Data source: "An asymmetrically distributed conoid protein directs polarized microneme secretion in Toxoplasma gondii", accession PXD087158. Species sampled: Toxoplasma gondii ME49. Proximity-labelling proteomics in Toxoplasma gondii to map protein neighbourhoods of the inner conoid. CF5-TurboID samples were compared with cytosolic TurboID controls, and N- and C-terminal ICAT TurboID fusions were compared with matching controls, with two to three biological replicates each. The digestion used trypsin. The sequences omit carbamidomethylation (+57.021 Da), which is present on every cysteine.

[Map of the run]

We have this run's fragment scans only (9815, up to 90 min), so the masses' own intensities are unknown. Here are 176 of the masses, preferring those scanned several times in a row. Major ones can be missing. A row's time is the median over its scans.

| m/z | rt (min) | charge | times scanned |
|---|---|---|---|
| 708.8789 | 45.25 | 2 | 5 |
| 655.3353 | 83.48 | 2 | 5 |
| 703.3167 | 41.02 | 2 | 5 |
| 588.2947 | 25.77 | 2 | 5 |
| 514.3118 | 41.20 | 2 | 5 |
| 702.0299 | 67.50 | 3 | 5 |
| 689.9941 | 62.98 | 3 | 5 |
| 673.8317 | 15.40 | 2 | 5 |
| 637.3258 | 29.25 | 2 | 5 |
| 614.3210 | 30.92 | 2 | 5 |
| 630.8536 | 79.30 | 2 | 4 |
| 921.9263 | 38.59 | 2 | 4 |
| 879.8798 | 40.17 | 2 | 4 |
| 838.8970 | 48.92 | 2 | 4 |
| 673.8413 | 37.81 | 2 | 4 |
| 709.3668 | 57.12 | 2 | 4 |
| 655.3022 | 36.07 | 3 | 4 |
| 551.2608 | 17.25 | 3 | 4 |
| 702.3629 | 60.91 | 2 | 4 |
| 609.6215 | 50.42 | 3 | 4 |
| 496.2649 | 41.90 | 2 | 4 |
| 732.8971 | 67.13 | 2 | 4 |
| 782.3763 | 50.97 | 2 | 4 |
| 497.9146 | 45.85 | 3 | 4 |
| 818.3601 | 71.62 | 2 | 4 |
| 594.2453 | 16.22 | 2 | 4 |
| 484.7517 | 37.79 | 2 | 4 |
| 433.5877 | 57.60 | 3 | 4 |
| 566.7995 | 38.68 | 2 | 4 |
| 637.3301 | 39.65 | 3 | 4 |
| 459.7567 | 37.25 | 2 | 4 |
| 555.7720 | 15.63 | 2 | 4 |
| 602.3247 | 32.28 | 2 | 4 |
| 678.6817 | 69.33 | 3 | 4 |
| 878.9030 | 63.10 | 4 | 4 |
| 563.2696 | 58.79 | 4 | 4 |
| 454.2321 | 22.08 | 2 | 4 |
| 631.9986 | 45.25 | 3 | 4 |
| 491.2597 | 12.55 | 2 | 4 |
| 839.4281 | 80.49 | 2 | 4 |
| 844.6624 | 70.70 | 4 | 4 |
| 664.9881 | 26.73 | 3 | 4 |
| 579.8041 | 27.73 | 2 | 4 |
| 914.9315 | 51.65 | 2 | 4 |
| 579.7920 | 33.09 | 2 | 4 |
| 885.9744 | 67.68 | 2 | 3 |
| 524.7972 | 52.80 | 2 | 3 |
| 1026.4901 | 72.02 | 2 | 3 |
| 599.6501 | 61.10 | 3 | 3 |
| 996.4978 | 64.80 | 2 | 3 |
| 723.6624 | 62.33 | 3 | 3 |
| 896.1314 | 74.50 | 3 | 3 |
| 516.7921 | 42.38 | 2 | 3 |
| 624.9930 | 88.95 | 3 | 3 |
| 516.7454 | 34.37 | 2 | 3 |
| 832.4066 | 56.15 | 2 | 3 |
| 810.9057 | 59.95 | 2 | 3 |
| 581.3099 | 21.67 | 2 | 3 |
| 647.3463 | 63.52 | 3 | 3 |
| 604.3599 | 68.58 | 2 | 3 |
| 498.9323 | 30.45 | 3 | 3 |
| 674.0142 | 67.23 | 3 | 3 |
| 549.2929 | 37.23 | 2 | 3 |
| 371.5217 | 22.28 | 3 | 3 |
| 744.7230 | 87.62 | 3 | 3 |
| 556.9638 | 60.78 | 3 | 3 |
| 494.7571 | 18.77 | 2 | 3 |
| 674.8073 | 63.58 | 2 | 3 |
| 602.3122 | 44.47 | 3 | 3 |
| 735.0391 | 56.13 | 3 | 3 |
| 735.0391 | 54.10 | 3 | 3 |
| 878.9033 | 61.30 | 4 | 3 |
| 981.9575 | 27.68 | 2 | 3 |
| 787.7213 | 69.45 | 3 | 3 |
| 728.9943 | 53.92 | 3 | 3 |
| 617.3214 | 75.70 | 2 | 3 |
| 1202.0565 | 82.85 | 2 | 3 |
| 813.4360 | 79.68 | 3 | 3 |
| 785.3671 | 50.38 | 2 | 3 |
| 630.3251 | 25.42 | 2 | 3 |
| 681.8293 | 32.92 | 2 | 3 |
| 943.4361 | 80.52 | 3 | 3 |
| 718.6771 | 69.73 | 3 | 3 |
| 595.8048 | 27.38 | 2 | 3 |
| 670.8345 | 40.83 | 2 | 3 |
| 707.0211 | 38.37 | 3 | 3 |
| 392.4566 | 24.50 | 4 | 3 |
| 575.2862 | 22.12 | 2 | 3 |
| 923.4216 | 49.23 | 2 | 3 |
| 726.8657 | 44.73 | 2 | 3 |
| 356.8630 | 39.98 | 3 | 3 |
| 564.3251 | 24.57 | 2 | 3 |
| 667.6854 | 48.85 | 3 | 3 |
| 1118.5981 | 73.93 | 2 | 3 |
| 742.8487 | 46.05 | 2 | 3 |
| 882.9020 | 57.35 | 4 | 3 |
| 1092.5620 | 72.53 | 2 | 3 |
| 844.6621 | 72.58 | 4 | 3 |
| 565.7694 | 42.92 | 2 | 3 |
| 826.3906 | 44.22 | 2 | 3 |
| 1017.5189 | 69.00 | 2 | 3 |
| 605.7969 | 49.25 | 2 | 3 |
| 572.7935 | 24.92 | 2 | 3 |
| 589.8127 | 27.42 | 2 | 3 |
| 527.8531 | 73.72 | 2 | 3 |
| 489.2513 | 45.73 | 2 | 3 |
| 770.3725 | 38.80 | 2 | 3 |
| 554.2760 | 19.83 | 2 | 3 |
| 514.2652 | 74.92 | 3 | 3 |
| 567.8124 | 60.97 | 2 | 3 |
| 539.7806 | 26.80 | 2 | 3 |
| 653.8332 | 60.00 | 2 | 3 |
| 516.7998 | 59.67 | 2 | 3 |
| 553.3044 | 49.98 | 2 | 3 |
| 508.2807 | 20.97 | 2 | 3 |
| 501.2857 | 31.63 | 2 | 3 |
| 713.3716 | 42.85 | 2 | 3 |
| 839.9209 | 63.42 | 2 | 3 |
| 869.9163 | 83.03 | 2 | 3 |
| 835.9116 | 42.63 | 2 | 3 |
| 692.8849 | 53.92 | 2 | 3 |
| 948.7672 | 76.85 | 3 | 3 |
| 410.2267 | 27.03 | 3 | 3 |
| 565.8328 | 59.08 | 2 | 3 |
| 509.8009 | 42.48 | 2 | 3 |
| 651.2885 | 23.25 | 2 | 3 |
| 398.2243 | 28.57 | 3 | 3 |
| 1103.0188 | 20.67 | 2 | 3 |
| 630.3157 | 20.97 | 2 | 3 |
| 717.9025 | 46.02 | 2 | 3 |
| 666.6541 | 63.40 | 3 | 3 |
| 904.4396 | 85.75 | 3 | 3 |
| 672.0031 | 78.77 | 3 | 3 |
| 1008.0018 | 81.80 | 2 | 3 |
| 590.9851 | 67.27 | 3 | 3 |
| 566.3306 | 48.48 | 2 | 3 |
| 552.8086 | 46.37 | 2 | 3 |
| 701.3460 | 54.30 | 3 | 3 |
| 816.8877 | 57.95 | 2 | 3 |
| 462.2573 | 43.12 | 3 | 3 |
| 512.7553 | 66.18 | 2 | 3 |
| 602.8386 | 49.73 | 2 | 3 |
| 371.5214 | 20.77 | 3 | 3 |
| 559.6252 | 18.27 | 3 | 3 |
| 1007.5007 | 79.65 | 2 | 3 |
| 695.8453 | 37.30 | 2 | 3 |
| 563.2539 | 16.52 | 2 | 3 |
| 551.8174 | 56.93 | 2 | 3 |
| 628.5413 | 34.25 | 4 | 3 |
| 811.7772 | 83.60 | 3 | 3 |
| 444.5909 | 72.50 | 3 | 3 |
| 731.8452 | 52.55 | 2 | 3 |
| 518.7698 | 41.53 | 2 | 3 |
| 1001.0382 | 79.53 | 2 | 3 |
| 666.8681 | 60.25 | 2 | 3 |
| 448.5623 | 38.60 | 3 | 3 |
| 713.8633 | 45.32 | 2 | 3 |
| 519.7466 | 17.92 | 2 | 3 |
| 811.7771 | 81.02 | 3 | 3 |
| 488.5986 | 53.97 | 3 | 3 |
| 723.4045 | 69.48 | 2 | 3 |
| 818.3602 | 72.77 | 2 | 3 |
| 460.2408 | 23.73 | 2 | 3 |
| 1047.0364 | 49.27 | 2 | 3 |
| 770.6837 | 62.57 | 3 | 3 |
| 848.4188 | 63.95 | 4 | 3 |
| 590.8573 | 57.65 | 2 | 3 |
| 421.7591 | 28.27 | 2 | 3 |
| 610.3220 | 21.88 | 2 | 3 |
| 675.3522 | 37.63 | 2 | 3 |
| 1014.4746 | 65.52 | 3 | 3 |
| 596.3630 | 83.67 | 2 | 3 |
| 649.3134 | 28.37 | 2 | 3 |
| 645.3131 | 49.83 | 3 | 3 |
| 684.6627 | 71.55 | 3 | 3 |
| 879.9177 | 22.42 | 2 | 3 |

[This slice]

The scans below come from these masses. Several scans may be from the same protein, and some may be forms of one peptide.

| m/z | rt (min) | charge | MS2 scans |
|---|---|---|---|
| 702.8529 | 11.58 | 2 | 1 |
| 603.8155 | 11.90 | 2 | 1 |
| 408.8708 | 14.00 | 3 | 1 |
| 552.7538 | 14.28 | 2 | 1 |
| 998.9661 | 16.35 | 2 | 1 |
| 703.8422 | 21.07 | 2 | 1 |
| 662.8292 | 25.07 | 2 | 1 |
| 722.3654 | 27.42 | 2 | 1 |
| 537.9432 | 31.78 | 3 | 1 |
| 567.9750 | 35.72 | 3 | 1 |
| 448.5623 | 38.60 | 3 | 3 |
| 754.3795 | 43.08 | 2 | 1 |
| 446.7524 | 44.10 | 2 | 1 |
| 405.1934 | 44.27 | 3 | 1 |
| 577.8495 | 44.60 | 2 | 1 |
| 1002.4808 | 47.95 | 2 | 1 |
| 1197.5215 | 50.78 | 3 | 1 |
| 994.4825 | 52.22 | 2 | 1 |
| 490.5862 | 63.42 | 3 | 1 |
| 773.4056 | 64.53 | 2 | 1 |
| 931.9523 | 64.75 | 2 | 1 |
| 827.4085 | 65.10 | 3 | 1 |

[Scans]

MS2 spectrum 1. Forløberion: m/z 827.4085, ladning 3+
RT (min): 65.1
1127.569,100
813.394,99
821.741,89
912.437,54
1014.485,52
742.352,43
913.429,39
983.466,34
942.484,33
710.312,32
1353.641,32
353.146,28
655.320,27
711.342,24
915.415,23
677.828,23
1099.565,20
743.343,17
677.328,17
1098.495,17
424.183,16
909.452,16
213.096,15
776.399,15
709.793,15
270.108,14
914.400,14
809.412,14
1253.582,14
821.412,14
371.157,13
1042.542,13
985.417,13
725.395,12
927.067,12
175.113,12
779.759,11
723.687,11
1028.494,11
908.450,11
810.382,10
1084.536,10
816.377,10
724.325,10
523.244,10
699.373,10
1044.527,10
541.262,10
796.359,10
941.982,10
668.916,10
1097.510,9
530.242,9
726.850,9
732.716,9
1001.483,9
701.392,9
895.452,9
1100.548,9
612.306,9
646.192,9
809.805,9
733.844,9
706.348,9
Ions assigned: 270.108: internal PDG, 371.157: internal PDGT, 541.262: internal PDGTAV, 655.320: y5, 677.328: y13(2+), 677.828: y13(2+) 13C, 742.352: y6, 796.359: y7-NH3, 813.394: y7, 821.412: precursor-H2O(3+), 915.415: b8, 1014.485: b9, 1084.536: y10, 1127.569: b10, 1353.641: y13
Top candidate: VSQDDRDVVLPDGTAVASGFEFR
How sure: probable, 90%
From: Glutamate/leucine/phenylalanine/valine dehydrogenase family protein (TGME49_249390, S8EVN8)

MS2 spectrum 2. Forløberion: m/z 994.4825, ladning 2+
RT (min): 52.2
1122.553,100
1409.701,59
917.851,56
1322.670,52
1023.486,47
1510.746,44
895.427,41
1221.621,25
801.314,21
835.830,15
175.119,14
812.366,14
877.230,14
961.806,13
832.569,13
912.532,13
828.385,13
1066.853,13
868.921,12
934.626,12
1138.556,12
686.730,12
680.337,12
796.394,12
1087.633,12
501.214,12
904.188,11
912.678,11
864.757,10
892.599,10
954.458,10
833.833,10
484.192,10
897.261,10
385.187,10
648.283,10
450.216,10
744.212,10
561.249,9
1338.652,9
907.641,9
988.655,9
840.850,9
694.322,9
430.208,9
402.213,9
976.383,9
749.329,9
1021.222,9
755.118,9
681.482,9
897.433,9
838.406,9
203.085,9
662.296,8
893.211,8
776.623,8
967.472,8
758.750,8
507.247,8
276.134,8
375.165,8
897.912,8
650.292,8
Ions assigned: 175.119: y1, 203.085: b2, 276.134: internal AGF, 561.249: b6-H2O, 648.283: b7-H2O, 680.337: y5, 749.329: b8-H2O, 838.406: y7, 895.427: y8, 1023.486: y9, 1122.553: y10, 1221.621: y11, 1322.670: y12, 1510.746: y14
Top candidate: MAAGFTSTVVQGSATQEFR
How sure: secure, 99%
From: RING-type E3 ubiquitin transferase (TGME49_305940, A0A125YUW2)

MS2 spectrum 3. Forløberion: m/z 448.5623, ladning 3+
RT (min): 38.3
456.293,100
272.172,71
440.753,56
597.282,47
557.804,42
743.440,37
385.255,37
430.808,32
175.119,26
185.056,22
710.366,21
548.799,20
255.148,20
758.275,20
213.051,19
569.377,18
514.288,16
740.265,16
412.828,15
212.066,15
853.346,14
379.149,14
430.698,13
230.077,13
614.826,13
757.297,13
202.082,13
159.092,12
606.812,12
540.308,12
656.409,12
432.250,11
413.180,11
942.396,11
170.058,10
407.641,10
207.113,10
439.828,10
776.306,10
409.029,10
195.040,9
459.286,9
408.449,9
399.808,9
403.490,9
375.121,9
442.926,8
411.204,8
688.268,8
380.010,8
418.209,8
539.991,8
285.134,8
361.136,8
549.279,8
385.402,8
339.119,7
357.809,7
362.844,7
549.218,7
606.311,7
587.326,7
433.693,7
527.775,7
Ions assigned: 175.119: y1, 202.082: a2, 212.066: b2-H2O, 213.051: b2-NH3, 230.077: b2, 255.148: y2-NH3, 272.172: y2, 285.134: internal FH, 379.149: b7-H2O(2+), 385.255: y3, 440.753: y8(2+), 456.293: y4, 514.288: y9(2+), 548.799: y10-H2O(2+), 557.804: y10(2+), 569.377: y5, 606.311: y11-NH3(2+), 614.826: y11(2+), 656.409: y6, 688.268: b6, 743.440: y7, 757.297: b7-H2O, 758.275: b7-NH3, 942.396: b9-NH3
Top candidate: DNSFHSSLALPR
How sure: secure, 99%
From: Uncharacterized protein (TGME49_203780, S8GE26)

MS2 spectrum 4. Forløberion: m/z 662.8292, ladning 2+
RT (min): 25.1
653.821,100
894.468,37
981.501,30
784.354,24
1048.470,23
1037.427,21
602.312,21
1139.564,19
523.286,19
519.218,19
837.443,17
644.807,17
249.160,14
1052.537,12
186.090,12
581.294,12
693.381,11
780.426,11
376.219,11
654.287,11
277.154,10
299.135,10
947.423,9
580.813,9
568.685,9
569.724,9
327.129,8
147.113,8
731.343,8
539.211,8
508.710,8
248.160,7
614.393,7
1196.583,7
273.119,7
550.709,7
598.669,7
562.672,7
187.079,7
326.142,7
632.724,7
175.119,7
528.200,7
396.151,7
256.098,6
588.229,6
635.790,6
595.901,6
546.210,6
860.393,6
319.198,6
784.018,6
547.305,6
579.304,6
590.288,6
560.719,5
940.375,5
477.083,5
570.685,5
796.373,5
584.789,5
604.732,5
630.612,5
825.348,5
Ions assigned: 147.113: y1, 186.090: b2, 248.160: y2, 273.119: b3, 319.198: y3, 326.142: b4-H2O, 327.129: b4-NH3, 376.219: y4, 523.286: y5, 528.200: b7-NH3, 590.288: y14-NH3(2+), 653.821: precursor-H2O(2+), 780.426: y8, 784.354: b10-H2O, 837.443: y9, 894.468: y10, 981.501: y11, 1052.537: y12, 1139.564: y13, 1196.583: y14
Top candidate: QGSASGGSGLFGATK
How sure: secure, 99%
From: Uncharacterized protein (TGME49_203780, S8GE26)

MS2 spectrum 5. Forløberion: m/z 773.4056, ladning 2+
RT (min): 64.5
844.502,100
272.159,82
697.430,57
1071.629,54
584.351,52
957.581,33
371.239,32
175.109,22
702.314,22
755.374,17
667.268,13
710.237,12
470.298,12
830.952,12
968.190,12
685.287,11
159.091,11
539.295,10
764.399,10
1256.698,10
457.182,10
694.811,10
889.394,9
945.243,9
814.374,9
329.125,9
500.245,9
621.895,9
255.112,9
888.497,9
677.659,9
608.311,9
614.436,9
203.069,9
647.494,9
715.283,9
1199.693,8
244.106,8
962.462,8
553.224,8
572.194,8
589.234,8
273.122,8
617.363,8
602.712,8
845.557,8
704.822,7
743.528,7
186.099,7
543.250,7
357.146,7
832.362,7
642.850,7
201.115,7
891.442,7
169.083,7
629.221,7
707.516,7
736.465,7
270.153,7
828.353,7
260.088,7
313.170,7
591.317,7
Ions assigned: 203.069: b2, 371.239: y3, 572.194: b6-NH3, 584.351: y5, 685.287: b7-NH3, 697.430: y6, 702.314: b7, 764.399: precursor-H2O(2+), 832.362: b8-NH3, 844.502: y7, 957.581: y8, 962.462: b9, 1071.629: y9, 1199.693: y10, 1256.698: y11
Top candidate: DSSGQNLFINVVPR
How sure: secure, 99%
From: Glutamate/leucine/phenylalanine/valine dehydrogenase family protein (TGME49_249390, S8EVN8)

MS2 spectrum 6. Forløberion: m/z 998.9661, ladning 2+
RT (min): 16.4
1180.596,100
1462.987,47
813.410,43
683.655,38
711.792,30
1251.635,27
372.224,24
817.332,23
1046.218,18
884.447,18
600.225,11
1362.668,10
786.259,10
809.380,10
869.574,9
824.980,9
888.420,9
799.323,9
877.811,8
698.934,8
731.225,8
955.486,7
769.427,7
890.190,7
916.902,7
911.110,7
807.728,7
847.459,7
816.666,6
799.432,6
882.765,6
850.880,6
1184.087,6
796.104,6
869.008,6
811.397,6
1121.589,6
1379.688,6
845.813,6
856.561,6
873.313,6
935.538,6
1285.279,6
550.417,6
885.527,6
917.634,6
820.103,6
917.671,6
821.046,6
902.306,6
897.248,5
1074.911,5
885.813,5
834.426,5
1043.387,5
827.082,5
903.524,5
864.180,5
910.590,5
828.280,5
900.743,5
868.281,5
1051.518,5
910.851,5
Ions assigned: 372.224: y3, 600.225: b7-H2O, 799.323: b9-H2O, 813.410: y7, 817.332: b9, 884.447: y8, 955.486: y9, 1180.596: y11, 1251.635: y12, 1362.668: y13-NH3, 1379.688: y13
Top candidate: GSGETGEQAPQAAPQSEPQK
How sure: probable, 90%
From: RING-type E3 ubiquitin transferase (TGME49_305940, A0A125YUW2)

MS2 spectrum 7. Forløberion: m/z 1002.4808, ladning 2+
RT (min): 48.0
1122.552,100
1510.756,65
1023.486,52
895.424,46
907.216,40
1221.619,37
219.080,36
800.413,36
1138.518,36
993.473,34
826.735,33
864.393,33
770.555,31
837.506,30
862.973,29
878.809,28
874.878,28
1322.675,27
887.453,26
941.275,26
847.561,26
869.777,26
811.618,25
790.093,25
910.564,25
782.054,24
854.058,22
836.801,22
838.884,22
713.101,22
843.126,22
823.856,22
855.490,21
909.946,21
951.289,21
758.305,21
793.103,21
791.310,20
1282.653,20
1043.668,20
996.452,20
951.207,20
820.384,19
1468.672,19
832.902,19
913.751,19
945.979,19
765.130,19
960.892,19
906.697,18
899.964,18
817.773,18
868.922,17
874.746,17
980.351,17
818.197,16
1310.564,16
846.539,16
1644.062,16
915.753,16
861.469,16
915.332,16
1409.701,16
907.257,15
Relative to scan 2, this peptide measures about 16.00 Da heavier. Shared peaks include that scan's y8, y9, y10, y11, y12 and y14. Shifted by that mass: scan 2's b2 to 219.080.
Ions assigned: 219.080: b2, 820.384: y7-H2O, 864.393: b9-H2O, 895.424: y8, 993.473: precursor-H2O(2+), 1023.486: y9, 1122.552: y10, 1221.619: y11, 1322.675: y12, 1409.701: y13, 1510.756: y14
Top candidate: M[Oxidation]AAGFTSTVVQGSATQEFR
How sure: probable, 90%
From: RING-type E3 ubiquitin transferase (TGME49_305940, A0A125YUW2)

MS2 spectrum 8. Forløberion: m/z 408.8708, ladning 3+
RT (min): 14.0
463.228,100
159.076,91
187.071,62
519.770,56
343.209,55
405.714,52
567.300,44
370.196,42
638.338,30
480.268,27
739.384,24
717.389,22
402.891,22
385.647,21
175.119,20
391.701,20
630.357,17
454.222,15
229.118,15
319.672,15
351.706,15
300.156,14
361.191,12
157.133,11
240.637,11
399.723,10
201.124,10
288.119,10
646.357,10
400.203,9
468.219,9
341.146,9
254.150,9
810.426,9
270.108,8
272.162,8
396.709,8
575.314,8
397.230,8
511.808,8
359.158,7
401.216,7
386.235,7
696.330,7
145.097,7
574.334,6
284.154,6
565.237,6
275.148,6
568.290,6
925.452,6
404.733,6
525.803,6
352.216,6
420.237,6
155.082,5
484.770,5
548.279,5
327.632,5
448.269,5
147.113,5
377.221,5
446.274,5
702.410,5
Ions assigned: 159.076: a2, 175.119: y1, 187.071: b2, 201.124: internal LD-CO, 229.118: internal LD, 240.637: y4(2+), 270.108: internal DAT-H2O, 272.162: a3, 275.148: y5-H2O(2+), 284.154: y5(2+), 288.119: internal DAT, 300.156: b3, 319.672: y6(2+), 343.209: y3, 359.158: internal DATA, 361.191: y7-H2O(2+), 370.196: y7(2+), 396.709: y8-H2O(2+), 405.714: y8(2+), 454.222: y9-H2O(2+), 463.228: y9(2+), 480.268: y4, 519.770: y10(2+), 567.300: y5, 638.338: y6, 739.384: y7, 810.426: y8, 925.452: y9
Top candidate: DALDATASHPAR
How sure: secure, 99%
From: RING-type E3 ubiquitin transferase (TGME49_305940, A0A125YUW2)

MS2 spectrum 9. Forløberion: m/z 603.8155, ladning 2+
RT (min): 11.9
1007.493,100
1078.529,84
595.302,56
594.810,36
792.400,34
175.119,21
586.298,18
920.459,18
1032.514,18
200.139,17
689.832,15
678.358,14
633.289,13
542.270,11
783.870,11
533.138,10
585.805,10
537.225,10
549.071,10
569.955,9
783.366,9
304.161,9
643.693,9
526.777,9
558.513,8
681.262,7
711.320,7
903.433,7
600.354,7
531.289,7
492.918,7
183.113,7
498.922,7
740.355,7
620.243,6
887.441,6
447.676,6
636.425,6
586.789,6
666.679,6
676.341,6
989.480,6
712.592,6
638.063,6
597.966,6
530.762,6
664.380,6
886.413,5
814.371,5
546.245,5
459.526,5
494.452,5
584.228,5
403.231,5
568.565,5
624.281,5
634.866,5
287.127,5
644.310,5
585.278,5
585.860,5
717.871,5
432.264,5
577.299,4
Ions assigned: 175.119: y1, 183.113: b2-NH3, 200.139: b2, 304.161: y2, 403.231: y3, 530.762: y9-H2O(2+), 531.289: y4, 594.810: precursor-H2O(2+), 595.302: precursor-NH3(2+), 676.341: b6, 678.358: y5, 792.400: y6, 903.433: y7-NH3, 920.459: y7, 989.480: y8-H2O, 1007.493: y8, 1032.514: b9, 1078.529: y9
Top candidate: KASQNFQVER
How sure: secure, 99%
From: Glutamate/leucine/phenylalanine/valine dehydrogenase family protein (TGME49_249390, S8EVN8)

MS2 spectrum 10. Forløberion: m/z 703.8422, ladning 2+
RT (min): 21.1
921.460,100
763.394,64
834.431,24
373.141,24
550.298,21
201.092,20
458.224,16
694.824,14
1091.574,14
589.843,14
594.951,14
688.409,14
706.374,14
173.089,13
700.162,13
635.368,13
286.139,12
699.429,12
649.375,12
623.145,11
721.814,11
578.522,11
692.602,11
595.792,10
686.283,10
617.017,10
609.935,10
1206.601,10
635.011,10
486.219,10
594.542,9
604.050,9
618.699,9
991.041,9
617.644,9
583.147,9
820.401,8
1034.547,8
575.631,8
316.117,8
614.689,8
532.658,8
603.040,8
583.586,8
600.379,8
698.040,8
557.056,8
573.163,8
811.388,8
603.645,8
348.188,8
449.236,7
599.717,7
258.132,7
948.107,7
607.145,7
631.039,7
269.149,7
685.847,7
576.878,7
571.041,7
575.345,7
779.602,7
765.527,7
Ions assigned: 173.089: a2, 286.139: internal DGL, 316.117: b3, 348.188: y3, 373.141: b4, 449.236: y4, 458.224: a5, 486.219: b5, 706.374: y7, 763.394: y8, 834.431: y9, 921.460: y10, 1034.547: y11, 1091.574: y12, 1206.601: y13
Top candidate: AEDGLSAGGVTTNSK
How sure: secure, 99%
From: Uncharacterized protein (TGME49_203780, S8GE26)

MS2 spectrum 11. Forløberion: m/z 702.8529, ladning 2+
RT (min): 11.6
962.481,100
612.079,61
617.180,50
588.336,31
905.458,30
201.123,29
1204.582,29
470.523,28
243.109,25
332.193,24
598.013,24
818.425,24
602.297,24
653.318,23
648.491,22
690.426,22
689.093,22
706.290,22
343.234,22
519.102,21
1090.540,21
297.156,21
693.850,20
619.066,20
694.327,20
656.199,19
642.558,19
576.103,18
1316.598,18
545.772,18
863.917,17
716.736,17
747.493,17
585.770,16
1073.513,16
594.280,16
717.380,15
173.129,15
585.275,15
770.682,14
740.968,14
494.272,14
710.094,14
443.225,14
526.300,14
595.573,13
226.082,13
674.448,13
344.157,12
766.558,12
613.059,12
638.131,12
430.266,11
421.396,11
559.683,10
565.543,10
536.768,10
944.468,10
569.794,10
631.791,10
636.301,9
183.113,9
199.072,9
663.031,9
Ions assigned: 173.129: a2, 183.113: b2-H2O, 201.123: b2, 243.109: internal NQ, 297.156: b3-H2O, 343.234: y3, 344.157: internal TNQ, 430.266: y4, 443.225: b4, 536.768: y11-H2O(2+), 545.772: y11(2+), 588.336: y6, 594.280: y12-NH3(2+), 653.318: y13(2+), 693.850: precursor-H2O(2+), 717.380: y7, 818.425: y8, 905.458: y9, 944.468: y10-H2O, 962.481: y10, 1073.513: y11-NH3, 1090.540: y11, 1204.582: y12
Top candidate: VTNQGSTEGTSPVK
How sure: secure, 99%
From: Uncharacterized protein (TGME49_203780, S8GE26)

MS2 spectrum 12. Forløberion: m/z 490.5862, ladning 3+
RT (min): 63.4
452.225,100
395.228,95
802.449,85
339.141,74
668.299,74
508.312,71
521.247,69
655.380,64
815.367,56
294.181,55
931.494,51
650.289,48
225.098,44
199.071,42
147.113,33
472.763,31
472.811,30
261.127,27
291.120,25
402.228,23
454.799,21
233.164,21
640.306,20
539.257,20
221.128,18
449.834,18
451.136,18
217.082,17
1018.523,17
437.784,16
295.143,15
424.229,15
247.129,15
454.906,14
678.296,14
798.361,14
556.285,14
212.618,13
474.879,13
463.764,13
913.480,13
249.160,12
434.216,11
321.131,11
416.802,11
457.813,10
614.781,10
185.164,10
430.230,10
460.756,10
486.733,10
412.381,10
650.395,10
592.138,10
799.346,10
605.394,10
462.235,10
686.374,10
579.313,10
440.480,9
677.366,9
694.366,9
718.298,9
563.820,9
Ions assigned: 147.113: y1, 199.071: internal SE-H2O, 217.082: internal SE, 225.098: b2, 261.127: b5-H2O(2+), 294.181: y2, 295.143: internal FF, 321.131: b3-H2O, 339.141: b3, 395.228: y3, 424.229: a4, 434.216: b4-H2O, 452.225: b4, 508.312: y4, 521.247: b5-H2O, 539.257: b5, 640.306: a6, 650.289: b6-H2O, 655.380: y5, 668.299: b6, 802.449: y6, 815.367: b7, 913.480: y7-H2O, 931.494: y7, 1018.523: y8
Top candidate: HSNLSEFFITFK
How sure: secure, 99%
From: RING-type E3 ubiquitin transferase (TGME49_305940, A0A125YUW2)

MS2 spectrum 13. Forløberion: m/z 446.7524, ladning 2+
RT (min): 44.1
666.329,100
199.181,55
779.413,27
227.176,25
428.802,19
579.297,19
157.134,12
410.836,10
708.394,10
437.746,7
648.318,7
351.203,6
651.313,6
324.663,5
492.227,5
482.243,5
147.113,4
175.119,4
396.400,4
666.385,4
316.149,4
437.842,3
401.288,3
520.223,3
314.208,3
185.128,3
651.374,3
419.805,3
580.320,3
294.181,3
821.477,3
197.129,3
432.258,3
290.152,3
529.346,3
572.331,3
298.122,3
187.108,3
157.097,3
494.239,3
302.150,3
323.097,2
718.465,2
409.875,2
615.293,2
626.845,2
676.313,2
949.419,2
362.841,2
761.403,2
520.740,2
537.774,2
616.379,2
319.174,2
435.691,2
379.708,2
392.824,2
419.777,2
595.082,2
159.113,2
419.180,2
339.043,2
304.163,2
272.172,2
Ions assigned: 147.113: y1, 199.181: a2, 227.176: b2, 290.152: y5(2+), 294.181: y2, 314.208: b3, 324.663: y6-H2O(2+), 351.203: y3, 437.746: precursor-H2O(2+), 482.243: y4, 579.297: y5, 648.318: y6-H2O, 666.329: y6, 761.403: y7-H2O, 779.413: y7
Top candidate: LLSPMGFK
How sure: secure, 99%
From: Glutamate/leucine/phenylalanine/valine dehydrogenase family protein (TGME49_249390, S8EVN8)

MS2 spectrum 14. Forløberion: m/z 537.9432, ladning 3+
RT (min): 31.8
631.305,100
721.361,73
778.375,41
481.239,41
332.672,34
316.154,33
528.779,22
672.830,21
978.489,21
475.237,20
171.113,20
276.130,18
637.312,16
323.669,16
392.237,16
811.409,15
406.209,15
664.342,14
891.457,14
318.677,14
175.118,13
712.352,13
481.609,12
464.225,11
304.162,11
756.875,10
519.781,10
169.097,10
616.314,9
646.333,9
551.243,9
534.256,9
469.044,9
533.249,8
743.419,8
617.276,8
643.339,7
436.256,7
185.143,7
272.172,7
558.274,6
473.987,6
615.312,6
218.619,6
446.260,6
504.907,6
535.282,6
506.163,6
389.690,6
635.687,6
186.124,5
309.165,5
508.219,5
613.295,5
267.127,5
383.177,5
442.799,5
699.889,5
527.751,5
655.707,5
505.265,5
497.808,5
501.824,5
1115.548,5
Ions assigned: 169.097: internal AP, 171.113: b2, 175.118: y1, 304.162: y2, 316.154: y5(2+), 389.690: y6(2+), 464.225: internal PAASH, 481.239: y8-NH3(2+), 534.256: y4, 558.274: y9(2+), 613.295: y5-H2O, 616.314: b7-H2O, 631.305: y5, 637.312: y11(2+), 672.830: y12(2+), 712.352: y13-H2O(2+), 721.361: b8, 756.875: y14(2+), 778.375: y6, 891.457: y7, 978.489: y8, 1115.548: y9
Top candidate: VAPAASHSLFPTEER
How sure: secure, 99%
From: Uncharacterized protein (TGME49_203780, S8GE26)

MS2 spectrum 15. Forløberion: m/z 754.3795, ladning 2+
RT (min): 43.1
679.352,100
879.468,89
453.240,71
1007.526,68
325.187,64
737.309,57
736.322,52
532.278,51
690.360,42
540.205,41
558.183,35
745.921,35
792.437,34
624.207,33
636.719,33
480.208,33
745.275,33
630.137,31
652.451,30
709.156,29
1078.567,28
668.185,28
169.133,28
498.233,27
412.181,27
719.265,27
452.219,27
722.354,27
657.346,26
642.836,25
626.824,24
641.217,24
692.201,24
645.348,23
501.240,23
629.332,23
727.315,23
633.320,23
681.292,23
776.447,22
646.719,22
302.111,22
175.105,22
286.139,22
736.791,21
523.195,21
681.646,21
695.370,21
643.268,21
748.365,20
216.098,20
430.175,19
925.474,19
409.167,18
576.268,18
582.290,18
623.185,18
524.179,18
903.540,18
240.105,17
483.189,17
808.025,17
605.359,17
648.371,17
Ions assigned: 216.098: internal SGA, 286.139: b3, 412.181: b5-H2O, 679.352: y7, 792.437: y8, 879.468: y9, 1007.526: y10, 1078.567: y11
Top candidate: LGDSGAQSLFGGTAAR
How sure: probable, 90%
From: Uncharacterized protein (TGME49_203780, S8GE26)

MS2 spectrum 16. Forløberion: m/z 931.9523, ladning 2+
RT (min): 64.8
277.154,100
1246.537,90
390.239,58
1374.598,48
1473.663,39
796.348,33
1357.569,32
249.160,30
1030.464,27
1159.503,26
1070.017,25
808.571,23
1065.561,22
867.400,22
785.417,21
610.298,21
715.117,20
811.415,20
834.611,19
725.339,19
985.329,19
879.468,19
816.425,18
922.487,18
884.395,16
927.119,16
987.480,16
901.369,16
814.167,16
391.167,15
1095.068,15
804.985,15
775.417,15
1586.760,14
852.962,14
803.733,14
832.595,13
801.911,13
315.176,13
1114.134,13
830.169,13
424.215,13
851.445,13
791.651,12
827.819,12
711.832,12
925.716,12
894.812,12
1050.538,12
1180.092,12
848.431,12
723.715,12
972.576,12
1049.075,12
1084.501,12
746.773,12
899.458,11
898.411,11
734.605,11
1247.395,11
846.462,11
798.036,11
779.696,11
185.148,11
Ions assigned: 249.160: a2, 277.154: b2, 390.239: b3, 424.215: y4, 610.298: y5, 867.400: y8, 1030.464: y9, 1159.503: y10, 1246.537: y11, 1357.569: y12-NH3, 1374.598: y12, 1473.663: y13, 1586.760: y14
Top candidate: LYLVQSEYAADWGGYK
How sure: secure, 99%
From: RING-type E3 ubiquitin transferase (TGME49_305940, A0A125YUW2)

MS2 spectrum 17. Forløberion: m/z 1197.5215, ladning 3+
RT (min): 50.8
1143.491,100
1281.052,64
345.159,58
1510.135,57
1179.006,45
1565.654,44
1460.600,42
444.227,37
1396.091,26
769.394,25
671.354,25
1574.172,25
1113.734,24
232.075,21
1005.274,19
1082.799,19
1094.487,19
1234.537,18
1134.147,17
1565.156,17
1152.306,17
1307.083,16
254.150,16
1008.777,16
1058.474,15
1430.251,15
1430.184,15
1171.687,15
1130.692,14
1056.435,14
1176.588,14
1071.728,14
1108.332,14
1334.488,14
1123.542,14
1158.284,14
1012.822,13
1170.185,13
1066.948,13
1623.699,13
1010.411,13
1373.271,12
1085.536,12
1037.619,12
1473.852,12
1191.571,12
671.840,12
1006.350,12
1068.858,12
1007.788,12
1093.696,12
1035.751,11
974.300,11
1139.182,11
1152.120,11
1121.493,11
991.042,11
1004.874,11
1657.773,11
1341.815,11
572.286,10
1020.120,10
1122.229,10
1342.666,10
Ions assigned: 232.075: b2, 345.159: b3, 444.227: b4, 572.286: b5, 671.354: b6, 671.840: y15(2+), 769.394: y9, 1082.799: y33(3+), 1085.536: y13, 1143.491: y24(2+), 1179.006: y25(2+), 1234.537: b11, 1281.052: y27(2+), 1342.666: y15, 1396.091: y29(2+), 1460.600: y30(2+), 1510.135: y31(2+), 1565.156: y32-H2O(2+), 1565.654: y32-NH3(2+), 1574.172: y32(2+), 1623.699: y33(2+), 1657.773: y18
Top candidate: ACLVQVEDDGFAPDADDDADEKETGSAPGGGPAASR
How sure: probable, 90%
From: Uncharacterized protein (TGME49_203780, S8GE26)

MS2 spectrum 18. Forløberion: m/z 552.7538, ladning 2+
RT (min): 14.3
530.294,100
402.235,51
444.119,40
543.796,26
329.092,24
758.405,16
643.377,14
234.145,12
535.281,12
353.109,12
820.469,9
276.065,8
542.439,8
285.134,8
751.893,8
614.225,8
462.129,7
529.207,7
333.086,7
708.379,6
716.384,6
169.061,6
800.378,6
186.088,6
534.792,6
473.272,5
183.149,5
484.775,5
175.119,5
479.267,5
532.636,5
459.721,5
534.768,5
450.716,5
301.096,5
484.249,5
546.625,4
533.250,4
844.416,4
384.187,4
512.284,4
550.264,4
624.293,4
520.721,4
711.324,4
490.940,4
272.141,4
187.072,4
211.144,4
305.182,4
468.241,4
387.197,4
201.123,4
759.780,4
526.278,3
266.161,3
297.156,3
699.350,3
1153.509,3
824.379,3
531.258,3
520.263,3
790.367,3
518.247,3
Ions assigned: 169.061: b2-H2O, 187.072: b2, 234.145: y2, 276.065: internal CD, 297.156: internal GAPA, 305.182: y3, 329.092: b3-H2O, 333.086: internal GCD, 402.235: y4, 444.119: b4-H2O, 450.716: y9-H2O(2+), 459.721: y9(2+), 462.129: b4, 473.272: y5, 512.284: y6-H2O, 530.294: y6, 614.225: b6-H2O, 643.377: y7, 758.405: y8
Top candidate: EGCDIGAPASK
How sure: secure, 99%
From: Uncharacterized protein (TGME49_203780, S8GE26)

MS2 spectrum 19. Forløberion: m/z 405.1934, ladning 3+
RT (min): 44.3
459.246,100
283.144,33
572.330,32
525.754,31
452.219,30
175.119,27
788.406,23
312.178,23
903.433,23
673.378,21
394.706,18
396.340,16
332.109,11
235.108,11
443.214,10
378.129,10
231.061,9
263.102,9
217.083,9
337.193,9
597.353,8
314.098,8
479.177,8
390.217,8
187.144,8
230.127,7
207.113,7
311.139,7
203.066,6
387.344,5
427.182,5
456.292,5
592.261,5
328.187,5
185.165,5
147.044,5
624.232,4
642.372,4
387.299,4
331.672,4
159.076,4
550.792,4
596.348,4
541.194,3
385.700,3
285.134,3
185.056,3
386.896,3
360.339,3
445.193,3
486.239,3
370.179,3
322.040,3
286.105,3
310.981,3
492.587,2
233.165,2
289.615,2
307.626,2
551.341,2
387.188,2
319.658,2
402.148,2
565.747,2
Ions assigned: 175.119: y1, 203.066: internal DD-CO, 217.083: internal DT, 230.127: y3(2+), 231.061: internal DD, 235.108: internal FD-CO, 263.102: internal FD, 283.144: a2, 285.134: internal FH, 311.139: b2, 312.178: y2, 314.098: internal DDT-H2O, 328.187: y5-H2O(2+), 332.109: internal DDT, 337.193: y5(2+), 378.129: internal FDD, 385.700: y6-H2O(2+), 394.706: y6(2+), 443.214: y7-H2O(2+), 445.193: internal DDTI, 452.219: y7(2+), 459.246: y3, 479.177: internal FDDT, 525.754: y8(2+), 541.194: b4, 572.330: y4, 624.232: b5-H2O, 673.378: y5, 788.406: y6, 903.433: y7
Top candidate: YFDDTIFHR
How sure: secure, 99%
From: RING-type E3 ubiquitin transferase (TGME49_305940, A0A125YUW2)

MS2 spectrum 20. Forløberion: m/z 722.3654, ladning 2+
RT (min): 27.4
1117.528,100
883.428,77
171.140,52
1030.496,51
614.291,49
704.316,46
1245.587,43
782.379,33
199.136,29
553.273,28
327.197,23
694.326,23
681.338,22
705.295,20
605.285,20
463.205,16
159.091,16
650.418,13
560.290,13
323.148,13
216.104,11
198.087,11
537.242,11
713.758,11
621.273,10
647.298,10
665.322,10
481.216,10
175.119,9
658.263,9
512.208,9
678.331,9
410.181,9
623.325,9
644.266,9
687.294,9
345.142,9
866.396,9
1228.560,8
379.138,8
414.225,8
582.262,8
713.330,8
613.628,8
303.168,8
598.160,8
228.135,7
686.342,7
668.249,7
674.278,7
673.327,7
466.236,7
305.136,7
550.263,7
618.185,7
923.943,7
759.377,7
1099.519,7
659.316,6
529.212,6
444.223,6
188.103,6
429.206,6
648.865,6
Ions assigned: 175.119: y1, 228.135: internal VQ, 466.236: y3, 550.263: y9-H2O(2+), 553.273: y4, 614.291: y10-H2O(2+), 681.338: y5, 782.379: y6, 866.396: y7-NH3, 883.428: y7, 1030.496: y8, 1099.519: y9-H2O, 1117.528: y9, 1228.560: y10-NH3, 1245.587: y10
Top candidate: VVQSFTTQSYQR
How sure: secure, 99%
From: Glutamate/leucine/phenylalanine/valine dehydrogenase family protein (TGME49_249390, S8EVN8)

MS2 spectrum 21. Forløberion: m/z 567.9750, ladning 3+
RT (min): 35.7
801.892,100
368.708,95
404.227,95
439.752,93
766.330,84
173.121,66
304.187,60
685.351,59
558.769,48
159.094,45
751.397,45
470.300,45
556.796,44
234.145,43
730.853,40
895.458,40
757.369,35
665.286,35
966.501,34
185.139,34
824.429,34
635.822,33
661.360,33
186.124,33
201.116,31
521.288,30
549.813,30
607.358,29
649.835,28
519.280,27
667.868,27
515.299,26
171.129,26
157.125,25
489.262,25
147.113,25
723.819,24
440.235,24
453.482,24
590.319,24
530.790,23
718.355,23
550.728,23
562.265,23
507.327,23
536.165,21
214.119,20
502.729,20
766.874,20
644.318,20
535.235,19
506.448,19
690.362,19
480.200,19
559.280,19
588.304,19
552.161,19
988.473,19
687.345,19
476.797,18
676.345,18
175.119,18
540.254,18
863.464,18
Ions assigned: 147.113: y1, 159.094: immonium W, 186.124: b3(2+), 234.145: y2, 304.187: b5(2+), 368.708: b6(2+), 404.227: b7(2+), 439.752: b8(2+), 470.300: b4, 556.796: b10(2+), 590.319: y5, 607.358: b5, 649.835: b11(2+), 661.360: y6, 676.345: b12-H2O(2+), 685.351: b12(2+), 824.429: y7, 895.458: y8, 966.501: y9
Top candidate: RLTVHEAAYAWAVSK
How sure: secure, 99%
From: Glutamate/leucine/phenylalanine/valine dehydrogenase family protein (TGME49_249390, S8EVN8)

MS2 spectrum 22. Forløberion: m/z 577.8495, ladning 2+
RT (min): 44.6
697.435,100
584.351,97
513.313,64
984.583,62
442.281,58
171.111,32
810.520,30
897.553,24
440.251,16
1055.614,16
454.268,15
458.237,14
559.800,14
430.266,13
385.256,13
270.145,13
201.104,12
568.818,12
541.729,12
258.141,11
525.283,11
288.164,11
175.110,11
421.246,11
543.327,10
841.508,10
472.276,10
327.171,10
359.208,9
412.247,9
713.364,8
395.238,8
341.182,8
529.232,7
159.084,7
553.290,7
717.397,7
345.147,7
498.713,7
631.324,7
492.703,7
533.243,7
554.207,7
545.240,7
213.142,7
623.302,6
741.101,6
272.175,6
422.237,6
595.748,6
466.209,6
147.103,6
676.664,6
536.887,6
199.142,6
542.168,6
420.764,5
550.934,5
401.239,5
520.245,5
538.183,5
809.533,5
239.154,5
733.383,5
Ions assigned: 171.111: b2, 258.141: b3, 327.171: b4-H2O, 385.256: y3, 401.239: internal SSLL, 440.251: b5-H2O, 442.281: y4, 513.313: y5, 584.351: y6, 697.435: y7, 810.520: y8, 897.553: y9, 984.583: y10, 1055.614: y11
Top candidate: VASSLLAAGPIR
How sure: secure, 99%
From: Uncharacterized protein (TGME49_203780, S8GE26)

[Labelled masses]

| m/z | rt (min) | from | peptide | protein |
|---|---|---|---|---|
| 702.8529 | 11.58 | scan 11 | VTNQGSTEGTSPVK | Uncharacterized protein (S8GE26) |
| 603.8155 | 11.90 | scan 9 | KASQNFQVER | Glutamate/leucine/phenylalanine/valine dehydrogenase family protein (S8EVN8) |
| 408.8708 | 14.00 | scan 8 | DALDATASHPAR | RING-type E3 ubiquitin transferase (A0A125YUW2) |
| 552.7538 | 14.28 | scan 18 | EGCDIGAPASK | Uncharacterized protein (S8GE26) |
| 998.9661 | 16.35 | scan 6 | GSGETGEQAPQAAPQSEPQK | RING-type E3 ubiquitin transferase (A0A125YUW2) |
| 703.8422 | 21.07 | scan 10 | AEDGLSAGGVTTNSK | Uncharacterized protein (S8GE26) |
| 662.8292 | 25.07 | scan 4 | QGSASGGSGLFGATK | Uncharacterized protein (S8GE26) |
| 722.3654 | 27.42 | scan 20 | VVQSFTTQSYQR | Glutamate/leucine/phenylalanine/valine dehydrogenase family protein (S8EVN8) |
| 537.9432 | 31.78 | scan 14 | VAPAASHSLFPTEER | Uncharacterized protein (S8GE26) |
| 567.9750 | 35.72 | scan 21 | RLTVHEAAYAWAVSK | Glutamate/leucine/phenylalanine/valine dehydrogenase family protein (S8EVN8) |
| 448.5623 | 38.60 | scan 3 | DNSFHSSLALPR | Uncharacterized protein (S8GE26) |
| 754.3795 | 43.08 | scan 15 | LGDSGAQSLFGGTAAR | Uncharacterized protein (S8GE26) |
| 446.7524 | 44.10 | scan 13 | LLSPMGFK | Glutamate/leucine/phenylalanine/valine dehydrogenase family protein (S8EVN8) |
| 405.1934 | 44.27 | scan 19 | YFDDTIFHR | RING-type E3 ubiquitin transferase (A0A125YUW2) |
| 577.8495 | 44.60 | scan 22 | VASSLLAAGPIR | Uncharacterized protein (S8GE26) |
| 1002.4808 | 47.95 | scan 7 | M[Oxidation]AAGFTSTVVQGSATQEFR | RING-type E3 ubiquitin transferase (A0A125YUW2) |
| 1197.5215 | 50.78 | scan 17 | ACLVQVEDDGFAPDADDDADEKETGSAPGGGPAASR | Uncharacterized protein (S8GE26) |
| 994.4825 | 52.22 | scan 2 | MAAGFTSTVVQGSATQEFR | RING-type E3 ubiquitin transferase (A0A125YUW2) |
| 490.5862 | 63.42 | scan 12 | HSNLSEFFITFK | RING-type E3 ubiquitin transferase (A0A125YUW2) |
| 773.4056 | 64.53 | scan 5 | DSSGQNLFINVVPR | Glutamate/leucine/phenylalanine/valine dehydrogenase family protein (S8EVN8) |
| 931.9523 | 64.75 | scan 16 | LYLVQSEYAADWGGYK | RING-type E3 ubiquitin transferase (A0A125YUW2) |
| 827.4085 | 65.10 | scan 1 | VSQDDRDVVLPDGTAVASGFEFR | Glutamate/leucine/phenylalanine/valine dehydrogenase family protein (S8EVN8) |

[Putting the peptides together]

- Scans 1, 5, 9, 13, 20 and 21: 6 peptides of Glutamate/leucine/phenylalanine/valine dehydrogenase family protein (TGME49_249390, S8EVN8). These scans cover residues 283-292, 387-400, 499-513, 692-703 and 921-951 of its 1206 residues.
- Scans 2, 6, 7, 8, 12, 16 and 19: 6 peptides of RING-type E3 ubiquitin transferase (TGME49_305940, A0A125YUW2). These scans cover residues 11-26, 251-270, 279-297, 354-362, 425-436 and 522-533 of its 612 residues.
- Scans 3, 4, 10, 11, 14, 15, 17, 18 and 22: 9 peptides of Uncharacterized protein (TGME49_203780, S8GE26). These scans cover residues 132-143, 332-358, 527-540, 598-628, 733-747, 929-964 and 1177-1187 of its 1475 residues.